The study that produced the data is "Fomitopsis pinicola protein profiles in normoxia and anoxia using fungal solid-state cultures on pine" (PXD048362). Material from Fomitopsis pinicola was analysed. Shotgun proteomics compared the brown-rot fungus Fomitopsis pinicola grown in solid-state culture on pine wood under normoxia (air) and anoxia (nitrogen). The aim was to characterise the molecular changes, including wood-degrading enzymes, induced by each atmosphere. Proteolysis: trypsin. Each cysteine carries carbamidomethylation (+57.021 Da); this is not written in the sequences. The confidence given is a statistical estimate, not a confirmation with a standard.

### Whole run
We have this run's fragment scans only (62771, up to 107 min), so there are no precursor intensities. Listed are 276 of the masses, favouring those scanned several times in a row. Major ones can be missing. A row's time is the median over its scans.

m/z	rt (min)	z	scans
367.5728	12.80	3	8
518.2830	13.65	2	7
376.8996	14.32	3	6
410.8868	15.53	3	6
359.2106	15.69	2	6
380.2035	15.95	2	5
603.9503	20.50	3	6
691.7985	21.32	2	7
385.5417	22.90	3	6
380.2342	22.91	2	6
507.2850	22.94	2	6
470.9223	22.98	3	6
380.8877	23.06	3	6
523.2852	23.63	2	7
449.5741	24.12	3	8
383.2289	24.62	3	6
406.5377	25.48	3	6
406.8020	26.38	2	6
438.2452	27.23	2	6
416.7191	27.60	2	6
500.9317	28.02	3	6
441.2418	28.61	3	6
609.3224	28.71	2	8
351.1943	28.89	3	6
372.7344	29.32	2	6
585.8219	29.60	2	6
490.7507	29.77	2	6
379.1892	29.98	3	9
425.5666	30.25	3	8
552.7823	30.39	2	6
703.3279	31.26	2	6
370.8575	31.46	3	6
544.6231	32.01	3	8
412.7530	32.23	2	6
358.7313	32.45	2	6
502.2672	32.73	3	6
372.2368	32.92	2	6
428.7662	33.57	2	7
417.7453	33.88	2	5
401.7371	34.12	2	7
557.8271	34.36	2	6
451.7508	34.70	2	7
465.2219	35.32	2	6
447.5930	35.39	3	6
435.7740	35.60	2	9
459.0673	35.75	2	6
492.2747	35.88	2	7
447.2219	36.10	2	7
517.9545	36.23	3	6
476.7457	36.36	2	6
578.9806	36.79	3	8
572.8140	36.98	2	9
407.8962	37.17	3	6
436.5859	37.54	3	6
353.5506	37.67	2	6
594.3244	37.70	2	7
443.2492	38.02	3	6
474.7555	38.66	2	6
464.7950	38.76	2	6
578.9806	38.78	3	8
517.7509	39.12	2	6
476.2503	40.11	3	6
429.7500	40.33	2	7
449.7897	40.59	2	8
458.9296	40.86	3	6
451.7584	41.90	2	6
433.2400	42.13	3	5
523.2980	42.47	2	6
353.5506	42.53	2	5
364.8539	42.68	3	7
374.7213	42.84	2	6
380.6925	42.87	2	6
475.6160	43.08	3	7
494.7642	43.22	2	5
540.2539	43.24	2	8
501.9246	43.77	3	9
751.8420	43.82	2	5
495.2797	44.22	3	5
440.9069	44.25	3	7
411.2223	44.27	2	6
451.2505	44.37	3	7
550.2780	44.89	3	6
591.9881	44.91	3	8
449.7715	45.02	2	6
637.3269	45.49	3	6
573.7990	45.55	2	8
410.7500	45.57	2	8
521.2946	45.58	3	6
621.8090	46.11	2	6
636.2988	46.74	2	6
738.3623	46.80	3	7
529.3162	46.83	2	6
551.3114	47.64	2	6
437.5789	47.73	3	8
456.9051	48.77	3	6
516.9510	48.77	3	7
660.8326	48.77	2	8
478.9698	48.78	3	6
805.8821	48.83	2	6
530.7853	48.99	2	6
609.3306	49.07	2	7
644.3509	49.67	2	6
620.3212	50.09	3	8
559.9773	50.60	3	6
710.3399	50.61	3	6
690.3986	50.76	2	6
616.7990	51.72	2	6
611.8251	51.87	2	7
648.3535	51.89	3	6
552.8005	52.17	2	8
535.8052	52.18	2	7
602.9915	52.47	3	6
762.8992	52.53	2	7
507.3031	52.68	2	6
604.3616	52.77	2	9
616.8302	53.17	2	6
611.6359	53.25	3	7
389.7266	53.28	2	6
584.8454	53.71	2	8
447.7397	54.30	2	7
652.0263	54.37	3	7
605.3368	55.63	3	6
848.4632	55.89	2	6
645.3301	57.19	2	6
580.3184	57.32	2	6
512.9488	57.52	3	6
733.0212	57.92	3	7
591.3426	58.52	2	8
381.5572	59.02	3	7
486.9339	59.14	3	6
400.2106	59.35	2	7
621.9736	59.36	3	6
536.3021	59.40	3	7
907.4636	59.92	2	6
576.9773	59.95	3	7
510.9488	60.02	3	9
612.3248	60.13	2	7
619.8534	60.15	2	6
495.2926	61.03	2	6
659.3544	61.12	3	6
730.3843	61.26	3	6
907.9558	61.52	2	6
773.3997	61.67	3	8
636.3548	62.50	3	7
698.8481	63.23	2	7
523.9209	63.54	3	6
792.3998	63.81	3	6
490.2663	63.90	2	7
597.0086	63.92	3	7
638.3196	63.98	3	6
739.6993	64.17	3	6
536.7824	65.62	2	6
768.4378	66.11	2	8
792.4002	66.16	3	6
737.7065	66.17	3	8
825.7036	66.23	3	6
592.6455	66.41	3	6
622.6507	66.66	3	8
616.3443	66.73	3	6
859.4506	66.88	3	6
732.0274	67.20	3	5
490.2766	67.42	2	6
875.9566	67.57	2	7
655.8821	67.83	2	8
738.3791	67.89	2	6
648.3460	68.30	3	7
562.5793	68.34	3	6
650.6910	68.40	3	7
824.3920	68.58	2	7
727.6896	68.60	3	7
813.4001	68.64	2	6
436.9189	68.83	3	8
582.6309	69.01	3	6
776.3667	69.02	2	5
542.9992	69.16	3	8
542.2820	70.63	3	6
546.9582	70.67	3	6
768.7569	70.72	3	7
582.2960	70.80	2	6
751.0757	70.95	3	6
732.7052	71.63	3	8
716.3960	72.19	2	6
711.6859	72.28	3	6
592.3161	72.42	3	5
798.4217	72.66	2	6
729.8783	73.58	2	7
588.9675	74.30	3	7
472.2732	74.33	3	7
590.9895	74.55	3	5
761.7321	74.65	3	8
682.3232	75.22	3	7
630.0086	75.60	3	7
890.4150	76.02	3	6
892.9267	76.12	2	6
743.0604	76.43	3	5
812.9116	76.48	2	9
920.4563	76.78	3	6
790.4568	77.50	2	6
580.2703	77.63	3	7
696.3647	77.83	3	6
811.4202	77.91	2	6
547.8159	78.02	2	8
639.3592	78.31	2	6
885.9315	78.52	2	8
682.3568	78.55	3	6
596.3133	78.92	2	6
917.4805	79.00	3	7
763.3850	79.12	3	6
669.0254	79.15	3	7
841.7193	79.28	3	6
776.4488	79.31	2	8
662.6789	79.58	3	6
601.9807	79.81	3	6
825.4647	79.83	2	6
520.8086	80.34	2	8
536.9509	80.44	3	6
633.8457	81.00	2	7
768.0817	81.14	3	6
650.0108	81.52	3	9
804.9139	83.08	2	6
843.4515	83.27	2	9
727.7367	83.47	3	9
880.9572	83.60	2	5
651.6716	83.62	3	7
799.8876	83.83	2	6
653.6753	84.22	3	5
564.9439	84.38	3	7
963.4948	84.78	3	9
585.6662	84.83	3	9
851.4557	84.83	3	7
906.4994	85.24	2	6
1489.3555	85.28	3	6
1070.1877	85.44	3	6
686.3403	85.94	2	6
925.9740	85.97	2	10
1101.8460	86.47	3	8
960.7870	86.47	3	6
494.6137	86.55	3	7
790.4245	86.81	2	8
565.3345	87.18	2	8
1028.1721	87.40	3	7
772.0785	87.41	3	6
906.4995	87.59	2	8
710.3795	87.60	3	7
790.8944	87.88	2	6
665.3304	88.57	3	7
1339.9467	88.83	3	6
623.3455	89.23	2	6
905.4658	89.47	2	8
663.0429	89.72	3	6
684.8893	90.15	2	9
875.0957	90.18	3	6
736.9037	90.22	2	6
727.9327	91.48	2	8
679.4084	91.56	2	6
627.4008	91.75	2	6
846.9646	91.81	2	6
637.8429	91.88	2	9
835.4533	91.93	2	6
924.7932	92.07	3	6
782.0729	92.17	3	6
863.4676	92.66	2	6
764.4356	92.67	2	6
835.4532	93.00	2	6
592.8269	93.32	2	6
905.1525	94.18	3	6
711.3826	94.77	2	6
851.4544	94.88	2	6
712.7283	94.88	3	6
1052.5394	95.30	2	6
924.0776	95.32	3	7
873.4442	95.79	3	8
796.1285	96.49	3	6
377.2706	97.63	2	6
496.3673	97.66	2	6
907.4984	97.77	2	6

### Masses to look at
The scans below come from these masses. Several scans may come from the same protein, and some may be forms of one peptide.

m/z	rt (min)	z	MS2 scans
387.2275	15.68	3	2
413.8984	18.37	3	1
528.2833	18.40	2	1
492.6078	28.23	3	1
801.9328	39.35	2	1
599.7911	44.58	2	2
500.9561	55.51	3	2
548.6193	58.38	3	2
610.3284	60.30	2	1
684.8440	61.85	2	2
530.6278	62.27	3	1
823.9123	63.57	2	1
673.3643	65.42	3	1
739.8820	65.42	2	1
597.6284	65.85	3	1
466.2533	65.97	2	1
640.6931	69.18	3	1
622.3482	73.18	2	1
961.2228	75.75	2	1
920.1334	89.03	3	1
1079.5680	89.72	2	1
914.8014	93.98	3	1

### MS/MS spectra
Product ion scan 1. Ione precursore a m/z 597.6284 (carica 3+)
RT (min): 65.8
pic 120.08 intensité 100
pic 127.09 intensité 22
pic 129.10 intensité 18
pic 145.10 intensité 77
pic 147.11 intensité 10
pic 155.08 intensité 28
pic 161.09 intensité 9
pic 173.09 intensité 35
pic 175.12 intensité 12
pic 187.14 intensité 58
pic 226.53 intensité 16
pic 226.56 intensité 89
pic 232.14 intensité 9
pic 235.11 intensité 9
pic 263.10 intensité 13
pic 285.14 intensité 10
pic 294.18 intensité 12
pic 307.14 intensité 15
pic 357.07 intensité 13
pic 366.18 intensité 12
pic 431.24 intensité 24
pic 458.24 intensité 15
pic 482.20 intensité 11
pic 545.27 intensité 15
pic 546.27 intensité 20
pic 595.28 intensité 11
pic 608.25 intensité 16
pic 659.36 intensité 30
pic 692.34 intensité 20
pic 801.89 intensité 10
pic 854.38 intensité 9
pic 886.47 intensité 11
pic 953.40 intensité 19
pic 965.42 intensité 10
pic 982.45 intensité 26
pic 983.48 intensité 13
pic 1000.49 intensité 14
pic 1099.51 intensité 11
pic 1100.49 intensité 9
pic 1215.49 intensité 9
Possible identities:
1. TSYDRYLTVFSPEGR | secure
Assigned peaks: imm. F at 120.08; a(2) at 161.09; y(1) at 175.12; y(2) at 232.14; y(4) at 458.24; y(5) at 545.27; y(6) at 692.34; y(13)++ at 801.89; b(8)-H2O at 982.45; b(8) at 1000.49

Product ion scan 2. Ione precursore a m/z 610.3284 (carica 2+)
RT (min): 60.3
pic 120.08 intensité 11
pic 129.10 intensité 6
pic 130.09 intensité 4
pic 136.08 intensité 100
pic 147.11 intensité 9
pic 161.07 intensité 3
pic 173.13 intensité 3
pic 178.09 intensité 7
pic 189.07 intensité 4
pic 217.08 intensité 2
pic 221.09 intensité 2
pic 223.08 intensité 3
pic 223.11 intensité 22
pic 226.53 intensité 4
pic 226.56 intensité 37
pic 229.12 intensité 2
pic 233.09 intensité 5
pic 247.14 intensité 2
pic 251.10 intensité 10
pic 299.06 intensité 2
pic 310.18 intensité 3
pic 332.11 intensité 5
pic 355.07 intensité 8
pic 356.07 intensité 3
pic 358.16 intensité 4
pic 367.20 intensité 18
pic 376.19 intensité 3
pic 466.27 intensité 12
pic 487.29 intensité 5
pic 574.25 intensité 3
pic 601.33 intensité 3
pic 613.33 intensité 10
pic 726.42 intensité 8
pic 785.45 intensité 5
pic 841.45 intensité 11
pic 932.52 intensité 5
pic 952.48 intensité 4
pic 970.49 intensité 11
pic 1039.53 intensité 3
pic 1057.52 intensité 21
Possible identities:
1. GMVFAINPTAAK | probable
Assigned peaks: imm. F at 120.08; y(1)-H2O at 129.10; y(1)-NH3 at 130.09; y(1) at 147.11; a(2) at 161.07; b(2) at 189.07; y(5) at 487.29; y(6) at 601.33; y(8) at 785.45; y(9) at 932.52
Likely also present: YSEDLFVGYK (2+), giving b(2) at 251.10; y(2) at 310.18; y(3) at 367.20; y(4) at 466.27; y(5) at 613.33; y(6) at 726.42; y(7) at 841.45; y(8) at 970.49; y(9) at 1057.52

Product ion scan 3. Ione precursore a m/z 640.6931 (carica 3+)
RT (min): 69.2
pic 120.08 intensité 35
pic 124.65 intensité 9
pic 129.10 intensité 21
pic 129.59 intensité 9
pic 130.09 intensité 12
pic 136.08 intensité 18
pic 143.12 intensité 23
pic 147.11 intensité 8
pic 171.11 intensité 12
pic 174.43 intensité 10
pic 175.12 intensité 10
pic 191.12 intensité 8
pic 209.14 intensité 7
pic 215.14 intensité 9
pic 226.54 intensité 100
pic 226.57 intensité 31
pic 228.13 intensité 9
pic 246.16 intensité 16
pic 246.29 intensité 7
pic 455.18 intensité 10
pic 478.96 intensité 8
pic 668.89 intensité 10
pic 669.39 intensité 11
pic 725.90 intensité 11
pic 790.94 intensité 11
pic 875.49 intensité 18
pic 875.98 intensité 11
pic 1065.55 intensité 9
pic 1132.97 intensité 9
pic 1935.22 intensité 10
Possible identities:
1. AVGLENPLRLPQTLGDAR | probable
Assigned peaks: a(2) at 143.12; b(2) at 171.11; y(1) at 175.12; b(3) at 228.13; y(2) at 246.16; y(12)++ at 668.89; y(13)++ at 725.90; y(16)++ at 875.49

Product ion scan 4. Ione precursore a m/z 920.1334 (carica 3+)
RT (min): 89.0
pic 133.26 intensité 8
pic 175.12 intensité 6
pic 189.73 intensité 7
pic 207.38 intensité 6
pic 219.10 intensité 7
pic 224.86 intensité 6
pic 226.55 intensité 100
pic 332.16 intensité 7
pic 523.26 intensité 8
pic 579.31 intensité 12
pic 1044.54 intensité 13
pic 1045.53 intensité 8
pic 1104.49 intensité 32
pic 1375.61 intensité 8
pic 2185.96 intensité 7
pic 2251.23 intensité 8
Possible identities:
1. AAM(+15.99)RPLGISMILIGVDPENGPQCFR | outside chance
2. AAMRPLGISM(+15.99)ILIGVDPENGPQCFR | outside chance
The peaks do not settle the modification site.
Assigned peaks for the first candidate: y(1) at 175.12; internal ISM at 332.16; b(11)++ at 579.31; b(10) at 1044.54; y(9) at 1104.49; y(12) at 1375.61

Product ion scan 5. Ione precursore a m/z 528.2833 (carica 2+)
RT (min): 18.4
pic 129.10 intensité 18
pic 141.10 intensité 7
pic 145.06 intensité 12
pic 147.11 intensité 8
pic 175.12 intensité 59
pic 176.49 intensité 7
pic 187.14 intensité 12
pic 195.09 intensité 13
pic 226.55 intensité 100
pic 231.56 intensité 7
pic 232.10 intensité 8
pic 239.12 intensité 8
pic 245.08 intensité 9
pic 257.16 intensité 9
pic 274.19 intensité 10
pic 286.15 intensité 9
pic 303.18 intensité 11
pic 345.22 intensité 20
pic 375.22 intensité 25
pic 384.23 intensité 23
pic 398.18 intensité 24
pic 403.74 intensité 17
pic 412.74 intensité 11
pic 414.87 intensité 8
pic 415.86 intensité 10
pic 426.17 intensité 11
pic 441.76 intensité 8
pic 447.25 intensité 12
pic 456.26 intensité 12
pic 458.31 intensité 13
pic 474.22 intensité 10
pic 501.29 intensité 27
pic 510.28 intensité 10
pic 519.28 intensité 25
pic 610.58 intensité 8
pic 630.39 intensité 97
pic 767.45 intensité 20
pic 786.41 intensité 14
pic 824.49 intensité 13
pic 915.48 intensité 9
Possible identities:
1. SGSGHTAIAVR | secure
Assigned peaks: b(2) at 145.06; y(1) at 175.12; internal GH at 195.09; b(3) at 232.10; internal HT at 239.12; y(2)-NH3 at 257.16; y(2) at 274.19; y(3) at 345.22; y(7)-H2O++ at 375.22; y(7)++ at 384.23; a(5) at 398.18; y(8)-H2O++ at 403.74; y(8)++ at 412.74; b(5) at 426.17; y(9)-H2O++ at 447.25; y(9)++ at 456.26; y(4) at 458.31; prec-H2O++ at 519.28; y(6) at 630.39; y(7) at 767.45

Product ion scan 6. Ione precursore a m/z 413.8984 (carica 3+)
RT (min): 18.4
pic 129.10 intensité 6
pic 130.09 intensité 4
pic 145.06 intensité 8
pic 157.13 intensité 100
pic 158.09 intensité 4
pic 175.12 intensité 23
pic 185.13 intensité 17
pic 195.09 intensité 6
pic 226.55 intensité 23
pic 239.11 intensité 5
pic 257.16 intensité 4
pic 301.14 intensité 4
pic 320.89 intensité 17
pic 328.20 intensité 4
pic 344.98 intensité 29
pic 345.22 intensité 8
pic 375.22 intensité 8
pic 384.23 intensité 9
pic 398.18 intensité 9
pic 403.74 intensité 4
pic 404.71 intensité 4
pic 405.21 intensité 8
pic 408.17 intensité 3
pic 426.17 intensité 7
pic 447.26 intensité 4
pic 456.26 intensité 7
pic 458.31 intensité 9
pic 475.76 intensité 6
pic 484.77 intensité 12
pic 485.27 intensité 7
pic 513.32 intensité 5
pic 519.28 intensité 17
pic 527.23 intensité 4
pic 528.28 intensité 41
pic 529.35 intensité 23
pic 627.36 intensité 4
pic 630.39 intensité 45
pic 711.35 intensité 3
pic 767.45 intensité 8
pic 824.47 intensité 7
Relative to scan 5, this peptide measures about 184.12 Da heavier. The peaks in common include scan 5's y(1), y(3), y(4), y(6), y(7), y(7)++ and y(9)++.
Possible identities:
1. AISGSGHTAIAVR | secure
Assigned peaks: internal SG at 145.06; a(2) at 157.13; y(1)-NH3 at 158.09; y(1) at 175.12; b(2) at 185.13; internal GH at 195.09; internal HT at 239.11; y(2)-NH3 at 257.16; y(3)-NH3 at 328.20; y(3) at 345.22; y(7)-H2O++ at 375.22; y(7)++ at 384.23; y(8)-H2O++ at 403.74; y(9)-H2O++ at 447.26; y(9)++ at 456.26; y(4) at 458.31; y(10)-H2O++ at 475.76; y(10)++ at 484.77; y(11)-H2O++ at 519.28; y(11)++ at 528.28; y(5) at 529.35; y(6) at 630.39; b(8) at 711.35; y(7) at 767.45; y(8) at 824.47

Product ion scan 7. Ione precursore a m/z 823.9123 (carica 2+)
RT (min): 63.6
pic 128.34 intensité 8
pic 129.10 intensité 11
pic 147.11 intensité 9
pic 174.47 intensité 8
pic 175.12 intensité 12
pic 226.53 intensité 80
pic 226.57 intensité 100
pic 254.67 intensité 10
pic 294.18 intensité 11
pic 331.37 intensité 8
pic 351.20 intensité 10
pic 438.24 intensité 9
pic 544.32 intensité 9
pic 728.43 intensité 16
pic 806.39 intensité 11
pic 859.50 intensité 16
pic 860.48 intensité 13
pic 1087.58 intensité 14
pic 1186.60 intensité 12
Possible identities:
1. ENTSQDLMALQLQR | probable
Assigned peaks: y(1) at 175.12; y(4) at 544.32; y(6) at 728.43; y(7) at 859.50; y(9) at 1087.58

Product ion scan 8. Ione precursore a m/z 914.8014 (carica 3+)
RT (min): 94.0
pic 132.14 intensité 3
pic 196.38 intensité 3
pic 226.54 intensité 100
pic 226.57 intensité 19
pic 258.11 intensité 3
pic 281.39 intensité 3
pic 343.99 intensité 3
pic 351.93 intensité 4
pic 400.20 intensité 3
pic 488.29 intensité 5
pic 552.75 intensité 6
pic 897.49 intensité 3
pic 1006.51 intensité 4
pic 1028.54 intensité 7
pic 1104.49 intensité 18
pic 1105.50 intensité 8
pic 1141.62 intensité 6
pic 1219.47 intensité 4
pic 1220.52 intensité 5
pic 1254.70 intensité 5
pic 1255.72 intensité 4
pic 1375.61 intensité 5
Possible identities:
1. AAMRPLGISMILIGVDPENGPQCFR | probable
Assigned peaks: y(9)++ at 552.75; b(9) at 897.49; b(10) at 1028.54; y(9) at 1104.49; b(11) at 1141.62; b(12) at 1254.70; y(12) at 1375.61

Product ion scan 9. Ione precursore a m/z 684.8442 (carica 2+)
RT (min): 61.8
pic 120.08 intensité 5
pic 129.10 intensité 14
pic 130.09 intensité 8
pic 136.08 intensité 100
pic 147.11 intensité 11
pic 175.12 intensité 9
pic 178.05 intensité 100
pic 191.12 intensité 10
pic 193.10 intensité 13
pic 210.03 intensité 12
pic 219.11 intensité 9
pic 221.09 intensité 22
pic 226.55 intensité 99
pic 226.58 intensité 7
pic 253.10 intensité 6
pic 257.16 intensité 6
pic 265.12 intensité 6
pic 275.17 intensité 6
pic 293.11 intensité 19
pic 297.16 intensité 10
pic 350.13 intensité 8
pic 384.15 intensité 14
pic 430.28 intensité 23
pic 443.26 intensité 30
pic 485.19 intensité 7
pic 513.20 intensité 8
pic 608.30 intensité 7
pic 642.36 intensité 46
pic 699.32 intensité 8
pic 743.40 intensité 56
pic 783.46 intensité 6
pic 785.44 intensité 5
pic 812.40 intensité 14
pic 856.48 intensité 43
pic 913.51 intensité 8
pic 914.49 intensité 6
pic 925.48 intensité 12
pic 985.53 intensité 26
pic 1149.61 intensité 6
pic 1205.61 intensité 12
Possible identities:
1. YGYEITPDALAR | secure
Assigned peaks: imm. Y at 136.08; y(1) at 175.12; a(2) at 193.10; b(2) at 221.09; internal YE-CO at 265.12; internal YE at 293.11; internal GYE at 350.13; b(3) at 384.15; y(4) at 430.28; b(4) at 513.20; y(6) at 642.36; y(7) at 743.40; y(8) at 856.48; y(9) at 985.53; y(11) at 1205.61

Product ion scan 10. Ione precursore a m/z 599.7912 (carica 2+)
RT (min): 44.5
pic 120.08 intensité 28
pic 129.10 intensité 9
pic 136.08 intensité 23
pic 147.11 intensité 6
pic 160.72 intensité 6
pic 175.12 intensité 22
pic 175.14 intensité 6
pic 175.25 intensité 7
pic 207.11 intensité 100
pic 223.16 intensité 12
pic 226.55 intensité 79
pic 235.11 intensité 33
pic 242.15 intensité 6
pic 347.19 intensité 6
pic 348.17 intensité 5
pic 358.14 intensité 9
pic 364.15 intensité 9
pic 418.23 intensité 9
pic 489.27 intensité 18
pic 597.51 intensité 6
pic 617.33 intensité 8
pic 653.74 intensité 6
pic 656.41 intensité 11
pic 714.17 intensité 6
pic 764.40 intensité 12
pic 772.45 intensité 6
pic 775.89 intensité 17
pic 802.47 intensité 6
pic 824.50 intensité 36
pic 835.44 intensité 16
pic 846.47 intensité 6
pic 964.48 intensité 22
Possible identities:
1. SFEAFQAAAEK | secure
Assigned peaks: imm. F at 120.08; y(1)-H2O at 129.10; y(1) at 147.11; a(2) at 207.11; b(2) at 235.11; y(3) at 347.19; b(3) at 364.15; y(4) at 418.23; y(5) at 489.27; y(6) at 617.33; y(7) at 764.40; y(8) at 835.44; y(9) at 964.48

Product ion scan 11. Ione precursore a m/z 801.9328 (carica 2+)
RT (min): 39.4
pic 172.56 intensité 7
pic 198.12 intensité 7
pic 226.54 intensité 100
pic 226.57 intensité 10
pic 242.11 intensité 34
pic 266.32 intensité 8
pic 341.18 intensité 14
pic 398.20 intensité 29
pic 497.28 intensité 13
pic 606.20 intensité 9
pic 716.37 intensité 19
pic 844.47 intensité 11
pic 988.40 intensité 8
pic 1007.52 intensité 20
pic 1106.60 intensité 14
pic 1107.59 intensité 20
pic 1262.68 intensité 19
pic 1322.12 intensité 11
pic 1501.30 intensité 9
Possible identities:
1. (+42.01)-AQVGVVYKPQQTSR | secure
Assigned peaks: b(2) at 242.11; b(3) at 341.18; b(4) at 398.20; b(5) at 497.28; y(6) at 716.37; y(7) at 844.47; y(8) at 1007.52; y(9) at 1106.60; y(11) at 1262.68

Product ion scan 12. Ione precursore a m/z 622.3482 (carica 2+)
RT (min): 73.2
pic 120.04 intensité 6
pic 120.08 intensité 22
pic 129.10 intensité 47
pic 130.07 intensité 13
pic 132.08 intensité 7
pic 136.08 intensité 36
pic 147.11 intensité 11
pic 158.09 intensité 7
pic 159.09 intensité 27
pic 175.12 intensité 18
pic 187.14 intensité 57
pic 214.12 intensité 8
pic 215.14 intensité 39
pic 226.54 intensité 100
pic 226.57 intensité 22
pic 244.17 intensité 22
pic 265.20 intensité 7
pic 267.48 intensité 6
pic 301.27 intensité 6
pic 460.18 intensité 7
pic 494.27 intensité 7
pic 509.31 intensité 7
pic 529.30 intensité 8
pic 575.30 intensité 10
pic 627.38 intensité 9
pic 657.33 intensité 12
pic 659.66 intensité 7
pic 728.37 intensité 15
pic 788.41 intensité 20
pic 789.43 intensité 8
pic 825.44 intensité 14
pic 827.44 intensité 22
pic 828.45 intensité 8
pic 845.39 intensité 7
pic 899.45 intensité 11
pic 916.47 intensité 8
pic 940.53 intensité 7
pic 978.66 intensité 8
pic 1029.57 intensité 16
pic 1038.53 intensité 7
Possible identities:
1. TLLQNVLDEAK | secure
Assigned peaks: y(1)-H2O at 129.10; y(1) at 147.11; a(2) at 187.14; b(2) at 215.14; y(5) at 575.30; y(6)-NH3 at 657.33; y(7) at 788.41; y(8)-NH3 at 899.45; y(8) at 916.47; y(9) at 1029.57
Likely also present: KLDATPAQVLVAYGVYR (3+), giving y(1) at 175.12; y(4) at 494.27; b(5) at 529.30; y(6) at 728.37; b(8) at 825.44; y(7) at 827.44

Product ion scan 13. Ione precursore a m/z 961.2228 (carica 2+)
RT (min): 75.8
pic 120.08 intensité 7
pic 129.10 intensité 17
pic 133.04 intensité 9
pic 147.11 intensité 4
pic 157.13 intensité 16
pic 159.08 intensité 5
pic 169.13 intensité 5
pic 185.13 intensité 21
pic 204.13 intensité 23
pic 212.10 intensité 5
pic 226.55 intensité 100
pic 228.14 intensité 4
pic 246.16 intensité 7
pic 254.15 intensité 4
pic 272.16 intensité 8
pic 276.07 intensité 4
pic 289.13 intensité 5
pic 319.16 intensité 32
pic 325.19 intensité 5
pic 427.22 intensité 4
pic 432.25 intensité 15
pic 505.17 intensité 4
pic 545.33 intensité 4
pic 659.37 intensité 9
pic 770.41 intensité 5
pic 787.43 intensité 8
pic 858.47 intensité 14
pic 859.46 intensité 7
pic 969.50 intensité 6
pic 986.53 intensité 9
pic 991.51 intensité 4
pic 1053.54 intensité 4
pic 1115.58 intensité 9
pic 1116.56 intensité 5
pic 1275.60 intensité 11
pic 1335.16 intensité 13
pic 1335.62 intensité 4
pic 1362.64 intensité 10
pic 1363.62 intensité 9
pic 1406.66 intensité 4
Possible identities: unidentified

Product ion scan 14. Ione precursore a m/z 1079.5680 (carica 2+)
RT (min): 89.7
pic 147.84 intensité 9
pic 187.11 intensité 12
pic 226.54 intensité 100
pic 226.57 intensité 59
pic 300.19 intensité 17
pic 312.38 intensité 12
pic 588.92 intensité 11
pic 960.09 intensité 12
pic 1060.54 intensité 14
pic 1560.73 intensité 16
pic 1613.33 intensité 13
Possible identities:
1. SVIQGLGDGSIALEETALDAAK | uncertain
Assigned peaks: b(2) at 187.11; b(3) at 300.19; y(10) at 1060.54

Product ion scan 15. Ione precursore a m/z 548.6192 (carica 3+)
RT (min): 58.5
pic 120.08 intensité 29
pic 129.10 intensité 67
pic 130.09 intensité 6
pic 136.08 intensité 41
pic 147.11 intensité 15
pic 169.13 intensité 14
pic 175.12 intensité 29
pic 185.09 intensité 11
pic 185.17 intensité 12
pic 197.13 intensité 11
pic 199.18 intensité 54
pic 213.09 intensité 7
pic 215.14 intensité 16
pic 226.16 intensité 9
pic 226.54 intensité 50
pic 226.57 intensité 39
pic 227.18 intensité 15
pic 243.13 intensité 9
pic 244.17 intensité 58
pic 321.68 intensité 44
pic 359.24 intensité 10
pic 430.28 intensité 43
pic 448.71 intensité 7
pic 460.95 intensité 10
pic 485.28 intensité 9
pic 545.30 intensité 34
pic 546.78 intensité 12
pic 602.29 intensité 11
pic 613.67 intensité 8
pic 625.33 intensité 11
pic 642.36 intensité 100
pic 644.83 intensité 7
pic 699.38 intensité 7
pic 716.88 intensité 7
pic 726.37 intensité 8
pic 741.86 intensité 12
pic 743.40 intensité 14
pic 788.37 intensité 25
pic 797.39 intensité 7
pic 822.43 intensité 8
Against scan 9, the neutral mass is about 275.16 Da heavier. The peaks in common include scan 9's y(1), y(4), y(6) and y(7). Moved by the same mass: scan 9's b(4) to 788.37 (b(6) here).
Possible identities:
1. FKYGYEITPDALAR | secure
Assigned peaks: imm. F at 120.08; imm. Y at 136.08; y(1) at 175.12; internal PD-CO at 185.09; internal IT-H2O at 197.13; internal PD at 213.09; internal IT at 215.14; internal EI at 243.13; y(6)++ at 321.68; y(3) at 359.24; y(4) at 430.28; y(5) at 545.30; y(6)-NH3 at 625.33; y(6) at 642.36; y(7) at 743.40; b(6) at 788.37; prec++ at 822.43

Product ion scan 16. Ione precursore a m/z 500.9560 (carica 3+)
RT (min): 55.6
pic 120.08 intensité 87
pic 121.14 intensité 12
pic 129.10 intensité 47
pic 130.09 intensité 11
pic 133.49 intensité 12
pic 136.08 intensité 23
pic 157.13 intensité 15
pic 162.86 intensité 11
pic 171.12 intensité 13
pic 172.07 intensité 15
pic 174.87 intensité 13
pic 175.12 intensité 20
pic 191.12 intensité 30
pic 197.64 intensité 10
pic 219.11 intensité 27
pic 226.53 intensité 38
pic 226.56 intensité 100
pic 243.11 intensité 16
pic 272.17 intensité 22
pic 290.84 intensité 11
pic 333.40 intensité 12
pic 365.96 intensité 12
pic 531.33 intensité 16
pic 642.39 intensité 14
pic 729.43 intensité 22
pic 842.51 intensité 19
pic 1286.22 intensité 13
Possible identities:
1. FAVAGNVLSLKEPR | probable
Assigned peaks: imm. F at 120.08; y(1) at 175.12; a(2) at 191.12; b(2) at 219.11; internal AGN at 243.11; y(2) at 272.17; y(5) at 642.39; y(6) at 729.43; y(7) at 842.51

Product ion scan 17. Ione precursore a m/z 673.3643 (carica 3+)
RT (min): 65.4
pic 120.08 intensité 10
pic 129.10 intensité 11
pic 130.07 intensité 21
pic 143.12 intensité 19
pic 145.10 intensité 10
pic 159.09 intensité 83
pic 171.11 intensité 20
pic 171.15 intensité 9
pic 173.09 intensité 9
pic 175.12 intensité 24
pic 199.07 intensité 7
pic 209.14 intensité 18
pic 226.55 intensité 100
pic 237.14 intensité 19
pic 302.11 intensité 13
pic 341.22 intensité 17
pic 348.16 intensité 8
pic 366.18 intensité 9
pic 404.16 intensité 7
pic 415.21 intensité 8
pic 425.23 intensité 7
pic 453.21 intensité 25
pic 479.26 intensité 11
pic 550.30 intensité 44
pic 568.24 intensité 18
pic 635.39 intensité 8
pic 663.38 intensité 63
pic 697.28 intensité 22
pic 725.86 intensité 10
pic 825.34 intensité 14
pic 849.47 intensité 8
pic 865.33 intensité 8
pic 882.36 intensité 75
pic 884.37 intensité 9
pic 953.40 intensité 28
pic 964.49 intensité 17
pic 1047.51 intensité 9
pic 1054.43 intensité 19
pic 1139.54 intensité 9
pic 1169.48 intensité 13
Possible identities: none found
Seems to contain ions of: HVELALWDTAGQEDYDR (3+), giving y(1) at 175.12; b(2) at 237.14; b(3) at 366.18; y(3) at 453.21; b(4) at 479.26; b(5) at 550.30; y(4) at 568.24; b(6) at 663.38; y(5) at 697.28; y(6) at 825.34; y(7) at 882.36; y(8) at 953.40; b(8) at 964.49; y(10) at 1169.48

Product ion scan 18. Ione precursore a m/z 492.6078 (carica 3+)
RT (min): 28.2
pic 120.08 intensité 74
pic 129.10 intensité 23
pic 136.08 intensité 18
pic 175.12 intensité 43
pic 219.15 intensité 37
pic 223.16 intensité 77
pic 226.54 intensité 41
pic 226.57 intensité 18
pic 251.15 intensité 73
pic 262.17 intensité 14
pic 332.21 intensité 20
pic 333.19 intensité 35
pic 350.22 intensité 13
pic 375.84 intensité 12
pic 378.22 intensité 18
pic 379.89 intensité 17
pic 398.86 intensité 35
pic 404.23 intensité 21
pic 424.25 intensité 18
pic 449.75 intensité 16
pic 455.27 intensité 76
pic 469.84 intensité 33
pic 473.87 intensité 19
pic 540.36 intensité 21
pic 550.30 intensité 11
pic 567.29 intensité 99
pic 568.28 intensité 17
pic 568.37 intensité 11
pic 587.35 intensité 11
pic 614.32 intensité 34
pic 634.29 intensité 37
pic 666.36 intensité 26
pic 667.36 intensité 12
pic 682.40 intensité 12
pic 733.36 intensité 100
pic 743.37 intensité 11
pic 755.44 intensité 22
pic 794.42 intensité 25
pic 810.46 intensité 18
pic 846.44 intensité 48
Possible identities:
1. RLANINQVYTQR | secure
Assigned peaks: imm. Y at 136.08; y(1) at 175.12; b(6)-NH3++ at 333.19; y(3) at 404.23; b(4) at 455.27; y(4) at 567.29; y(5) at 666.36; b(6) at 682.40; y(6) at 794.42; b(7) at 810.46

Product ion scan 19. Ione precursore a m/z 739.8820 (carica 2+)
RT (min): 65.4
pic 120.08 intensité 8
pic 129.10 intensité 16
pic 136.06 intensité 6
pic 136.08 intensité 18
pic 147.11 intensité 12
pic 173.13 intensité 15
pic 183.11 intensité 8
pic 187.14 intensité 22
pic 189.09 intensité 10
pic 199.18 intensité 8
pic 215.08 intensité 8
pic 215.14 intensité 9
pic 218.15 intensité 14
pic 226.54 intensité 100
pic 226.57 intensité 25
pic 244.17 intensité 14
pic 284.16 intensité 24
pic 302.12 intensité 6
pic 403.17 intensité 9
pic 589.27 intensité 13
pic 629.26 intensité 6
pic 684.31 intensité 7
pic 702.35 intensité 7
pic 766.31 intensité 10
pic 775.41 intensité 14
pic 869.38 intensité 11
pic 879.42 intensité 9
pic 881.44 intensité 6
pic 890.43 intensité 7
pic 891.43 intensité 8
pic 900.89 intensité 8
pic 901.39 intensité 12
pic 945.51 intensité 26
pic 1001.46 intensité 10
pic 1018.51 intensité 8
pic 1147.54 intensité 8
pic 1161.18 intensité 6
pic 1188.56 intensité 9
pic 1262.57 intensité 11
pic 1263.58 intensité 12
Possible identities:
1. STMTLPQSEFIPK | probable
Assigned peaks: imm. F at 120.08; y(1)-H2O at 129.10; y(1) at 147.11; b(2) at 189.09; y(2) at 244.17; b(3)-H2O at 302.12; b(4)-H2O at 403.17; y(8) at 945.51

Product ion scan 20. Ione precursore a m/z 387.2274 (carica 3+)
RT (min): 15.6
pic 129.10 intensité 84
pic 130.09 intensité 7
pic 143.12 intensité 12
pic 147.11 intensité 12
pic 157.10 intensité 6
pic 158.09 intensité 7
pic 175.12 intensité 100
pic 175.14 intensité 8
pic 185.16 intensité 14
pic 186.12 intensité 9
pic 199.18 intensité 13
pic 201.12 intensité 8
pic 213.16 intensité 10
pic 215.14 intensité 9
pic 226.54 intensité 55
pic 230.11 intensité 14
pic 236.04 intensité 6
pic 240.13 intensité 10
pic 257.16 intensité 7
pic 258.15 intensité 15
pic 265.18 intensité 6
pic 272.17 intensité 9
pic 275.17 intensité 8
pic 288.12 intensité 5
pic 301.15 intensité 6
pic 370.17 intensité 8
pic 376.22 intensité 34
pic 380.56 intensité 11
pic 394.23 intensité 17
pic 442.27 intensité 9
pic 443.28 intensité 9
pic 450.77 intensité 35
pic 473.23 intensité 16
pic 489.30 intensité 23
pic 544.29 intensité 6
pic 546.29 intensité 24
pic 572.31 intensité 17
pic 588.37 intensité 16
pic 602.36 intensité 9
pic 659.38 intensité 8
Possible identities:
1. GKDTAVVITQK | secure
Assigned peaks: y(1)-H2O at 129.10; y(1)-NH3 at 130.09; y(1) at 147.11; b(2) at 186.12; y(2)-H2O at 257.16; y(2)-NH3 at 258.15; y(2) at 275.17; internal DTA at 288.12; b(3) at 301.15; y(3) at 376.22; b(5) at 473.23; y(4) at 489.30; b(6) at 572.31; y(5) at 588.37

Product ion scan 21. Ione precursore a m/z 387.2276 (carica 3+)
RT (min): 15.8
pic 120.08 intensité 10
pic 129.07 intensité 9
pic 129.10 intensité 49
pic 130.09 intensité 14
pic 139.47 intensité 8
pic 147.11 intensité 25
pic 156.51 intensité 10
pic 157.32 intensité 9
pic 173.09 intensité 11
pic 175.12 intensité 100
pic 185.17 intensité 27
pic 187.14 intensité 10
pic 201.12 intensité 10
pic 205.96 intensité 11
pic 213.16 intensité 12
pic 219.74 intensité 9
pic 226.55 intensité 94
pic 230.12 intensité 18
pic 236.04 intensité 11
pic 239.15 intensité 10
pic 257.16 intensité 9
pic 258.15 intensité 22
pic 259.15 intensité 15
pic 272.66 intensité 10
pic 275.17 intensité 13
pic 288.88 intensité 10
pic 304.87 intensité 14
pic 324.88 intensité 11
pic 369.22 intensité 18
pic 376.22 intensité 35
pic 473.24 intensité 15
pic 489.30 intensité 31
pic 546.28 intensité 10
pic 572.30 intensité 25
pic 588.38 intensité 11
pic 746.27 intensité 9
Same precursor as scan 20 and at about the same time. Shared peaks include that scan's b(5), b(6), y(1), y(2), y(3), y(4) and y(5).
Possible identities:
1. GKDTAVVITQK | secure
Assigned peaks: y(1)-H2O at 129.10; y(1)-NH3 at 130.09; y(1) at 147.11; y(2)-NH3 at 258.15; y(2) at 275.17; y(3) at 376.22; b(5) at 473.24; y(4) at 489.30; b(6) at 572.30; y(5) at 588.38

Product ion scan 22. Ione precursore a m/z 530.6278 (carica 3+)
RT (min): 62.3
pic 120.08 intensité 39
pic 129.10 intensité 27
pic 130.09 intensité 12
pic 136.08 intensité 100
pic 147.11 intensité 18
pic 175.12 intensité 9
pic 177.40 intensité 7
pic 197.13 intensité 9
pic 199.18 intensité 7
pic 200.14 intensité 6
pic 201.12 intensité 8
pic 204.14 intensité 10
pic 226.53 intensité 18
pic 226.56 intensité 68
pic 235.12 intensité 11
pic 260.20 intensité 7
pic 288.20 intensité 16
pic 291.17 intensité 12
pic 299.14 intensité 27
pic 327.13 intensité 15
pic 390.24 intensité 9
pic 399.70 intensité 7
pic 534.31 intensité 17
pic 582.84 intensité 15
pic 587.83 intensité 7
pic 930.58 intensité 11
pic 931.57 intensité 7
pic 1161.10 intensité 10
Possible identities:
1. YYVPHNLSLIVSGK | secure
Assigned peaks: y(1)-H2O at 129.10; y(1)-NH3 at 130.09; imm. Y at 136.08; y(1) at 147.11; internal VP at 197.13; y(2) at 204.14; internal PH at 235.12; y(3) at 291.17; a(2) at 299.14; b(2) at 327.13; y(4) at 390.24; y(10)++ at 534.31; y(11)++ at 582.84; y(9) at 930.58

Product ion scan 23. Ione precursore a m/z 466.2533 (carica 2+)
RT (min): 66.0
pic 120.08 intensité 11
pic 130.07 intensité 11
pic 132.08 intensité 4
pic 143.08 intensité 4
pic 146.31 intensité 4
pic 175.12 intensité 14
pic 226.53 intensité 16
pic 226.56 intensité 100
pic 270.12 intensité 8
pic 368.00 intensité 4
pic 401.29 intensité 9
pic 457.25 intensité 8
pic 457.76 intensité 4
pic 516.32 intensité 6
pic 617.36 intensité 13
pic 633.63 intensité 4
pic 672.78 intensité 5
Possible identities:
1. QWTDLLR | secure
Assigned peaks: y(1) at 175.12; y(3) at 401.29; prec-H2O++ at 457.25; y(4) at 516.32; y(5) at 617.36

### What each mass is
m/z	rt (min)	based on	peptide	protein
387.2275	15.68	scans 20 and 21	GKDTAVVITQK	Proteasome subunit alpha type (S8F292)
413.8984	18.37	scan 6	AISGSGHTAIAVR	Proteasome subunit alpha type (S8F292)
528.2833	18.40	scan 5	SGSGHTAIAVR	Proteasome subunit alpha type (S8F292)
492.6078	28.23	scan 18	RLANINQVYTQR	Proteasome subunit alpha type (S8F292)
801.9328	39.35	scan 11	(+42.01)-AQVGVVYKPQQTSR	GS catalytic domain-containing protein (S8FKY6)
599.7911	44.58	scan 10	SFEAFQAAAEK	Phytocyanin domain-containing protein (S8EG36)
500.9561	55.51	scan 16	FAVAGNVLSLKEPR	Mitochondrial presequence protease (S8EFR6)
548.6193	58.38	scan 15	FKYGYEITPDALAR	Proteasome subunit alpha type (S8F292)
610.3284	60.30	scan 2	GMVFAINPTAAK	Phytocyanin domain-containing protein (S8EG36)
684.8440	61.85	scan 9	YGYEITPDALAR	Proteasome subunit alpha type (S8F292)
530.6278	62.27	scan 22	YYVPHNLSLIVSGK	Mitochondrial presequence protease (S8EFR6)
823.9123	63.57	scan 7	ENTSQDLMALQLQR	Mitochondrial presequence protease (S8EFR6)
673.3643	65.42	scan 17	unknown	-
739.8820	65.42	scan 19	STMTLPQSEFIPK	Mitochondrial presequence protease (S8EFR6)
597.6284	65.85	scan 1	TSYDRYLTVFSPEGR	Proteasome subunit alpha type (S8F292)
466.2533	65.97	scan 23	QWTDLLR	Mitochondrial presequence protease (S8EFR6)
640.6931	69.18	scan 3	AVGLENPLRLPQTLGDAR	GS catalytic domain-containing protein (S8FKY6)
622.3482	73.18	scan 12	TLLQNVLDEAK	GS catalytic domain-containing protein (S8FKY6)
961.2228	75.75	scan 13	unknown	-
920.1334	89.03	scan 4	AAM(+15.99)RPLGISMILIGVDPENGPQCFR (only a guess)	Proteasome subunit alpha type (S8F292), if the peptide is right
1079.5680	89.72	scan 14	SVIQGLGDGSIALEETALDAAK (uncertain)	Mitochondrial presequence protease (S8EFR6), if the peptide is right
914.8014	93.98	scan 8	AAMRPLGISMILIGVDPENGPQCFR	Proteasome subunit alpha type (S8F292)

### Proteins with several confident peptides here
- Scans 1, 5, 6, 8, 9, 15, 18, 20 and 21: 8 peptides of Proteasome subunit alpha type (FOMPIDRAFT_1131639, S8F292, Fomitopsis schrenkii). These scans cover residues 4-18, 28-51 and 100-150 of its 263 residues. Scan 4 may belong here too.
- Scans 2 and 10: 2 peptides of Phytocyanin domain-containing protein (FOMPIDRAFT_1022156, S8EG36, Fomitopsis schrenkii). These scans cover residues 119-141 of its 207 residues.
- Scans 3, 11 and 12: 3 peptides of GS catalytic domain-containing protein (FOMPIDRAFT_99756, S8FKY6, Fomitopsis schrenkii). These scans cover residues 2-15, 134-144 and 410-427 of its 472 residues.
- Scans 7, 16, 19, 22 and 23: 5 peptides of Mitochondrial presequence protease (FOMPIDRAFT_1028257, S8EFR6, Fomitopsis schrenkii). These scans cover residues 173-186, 221-234, 461-467, 736-748 and 779-792 of its 1062 residues. Scan 14 may belong here too.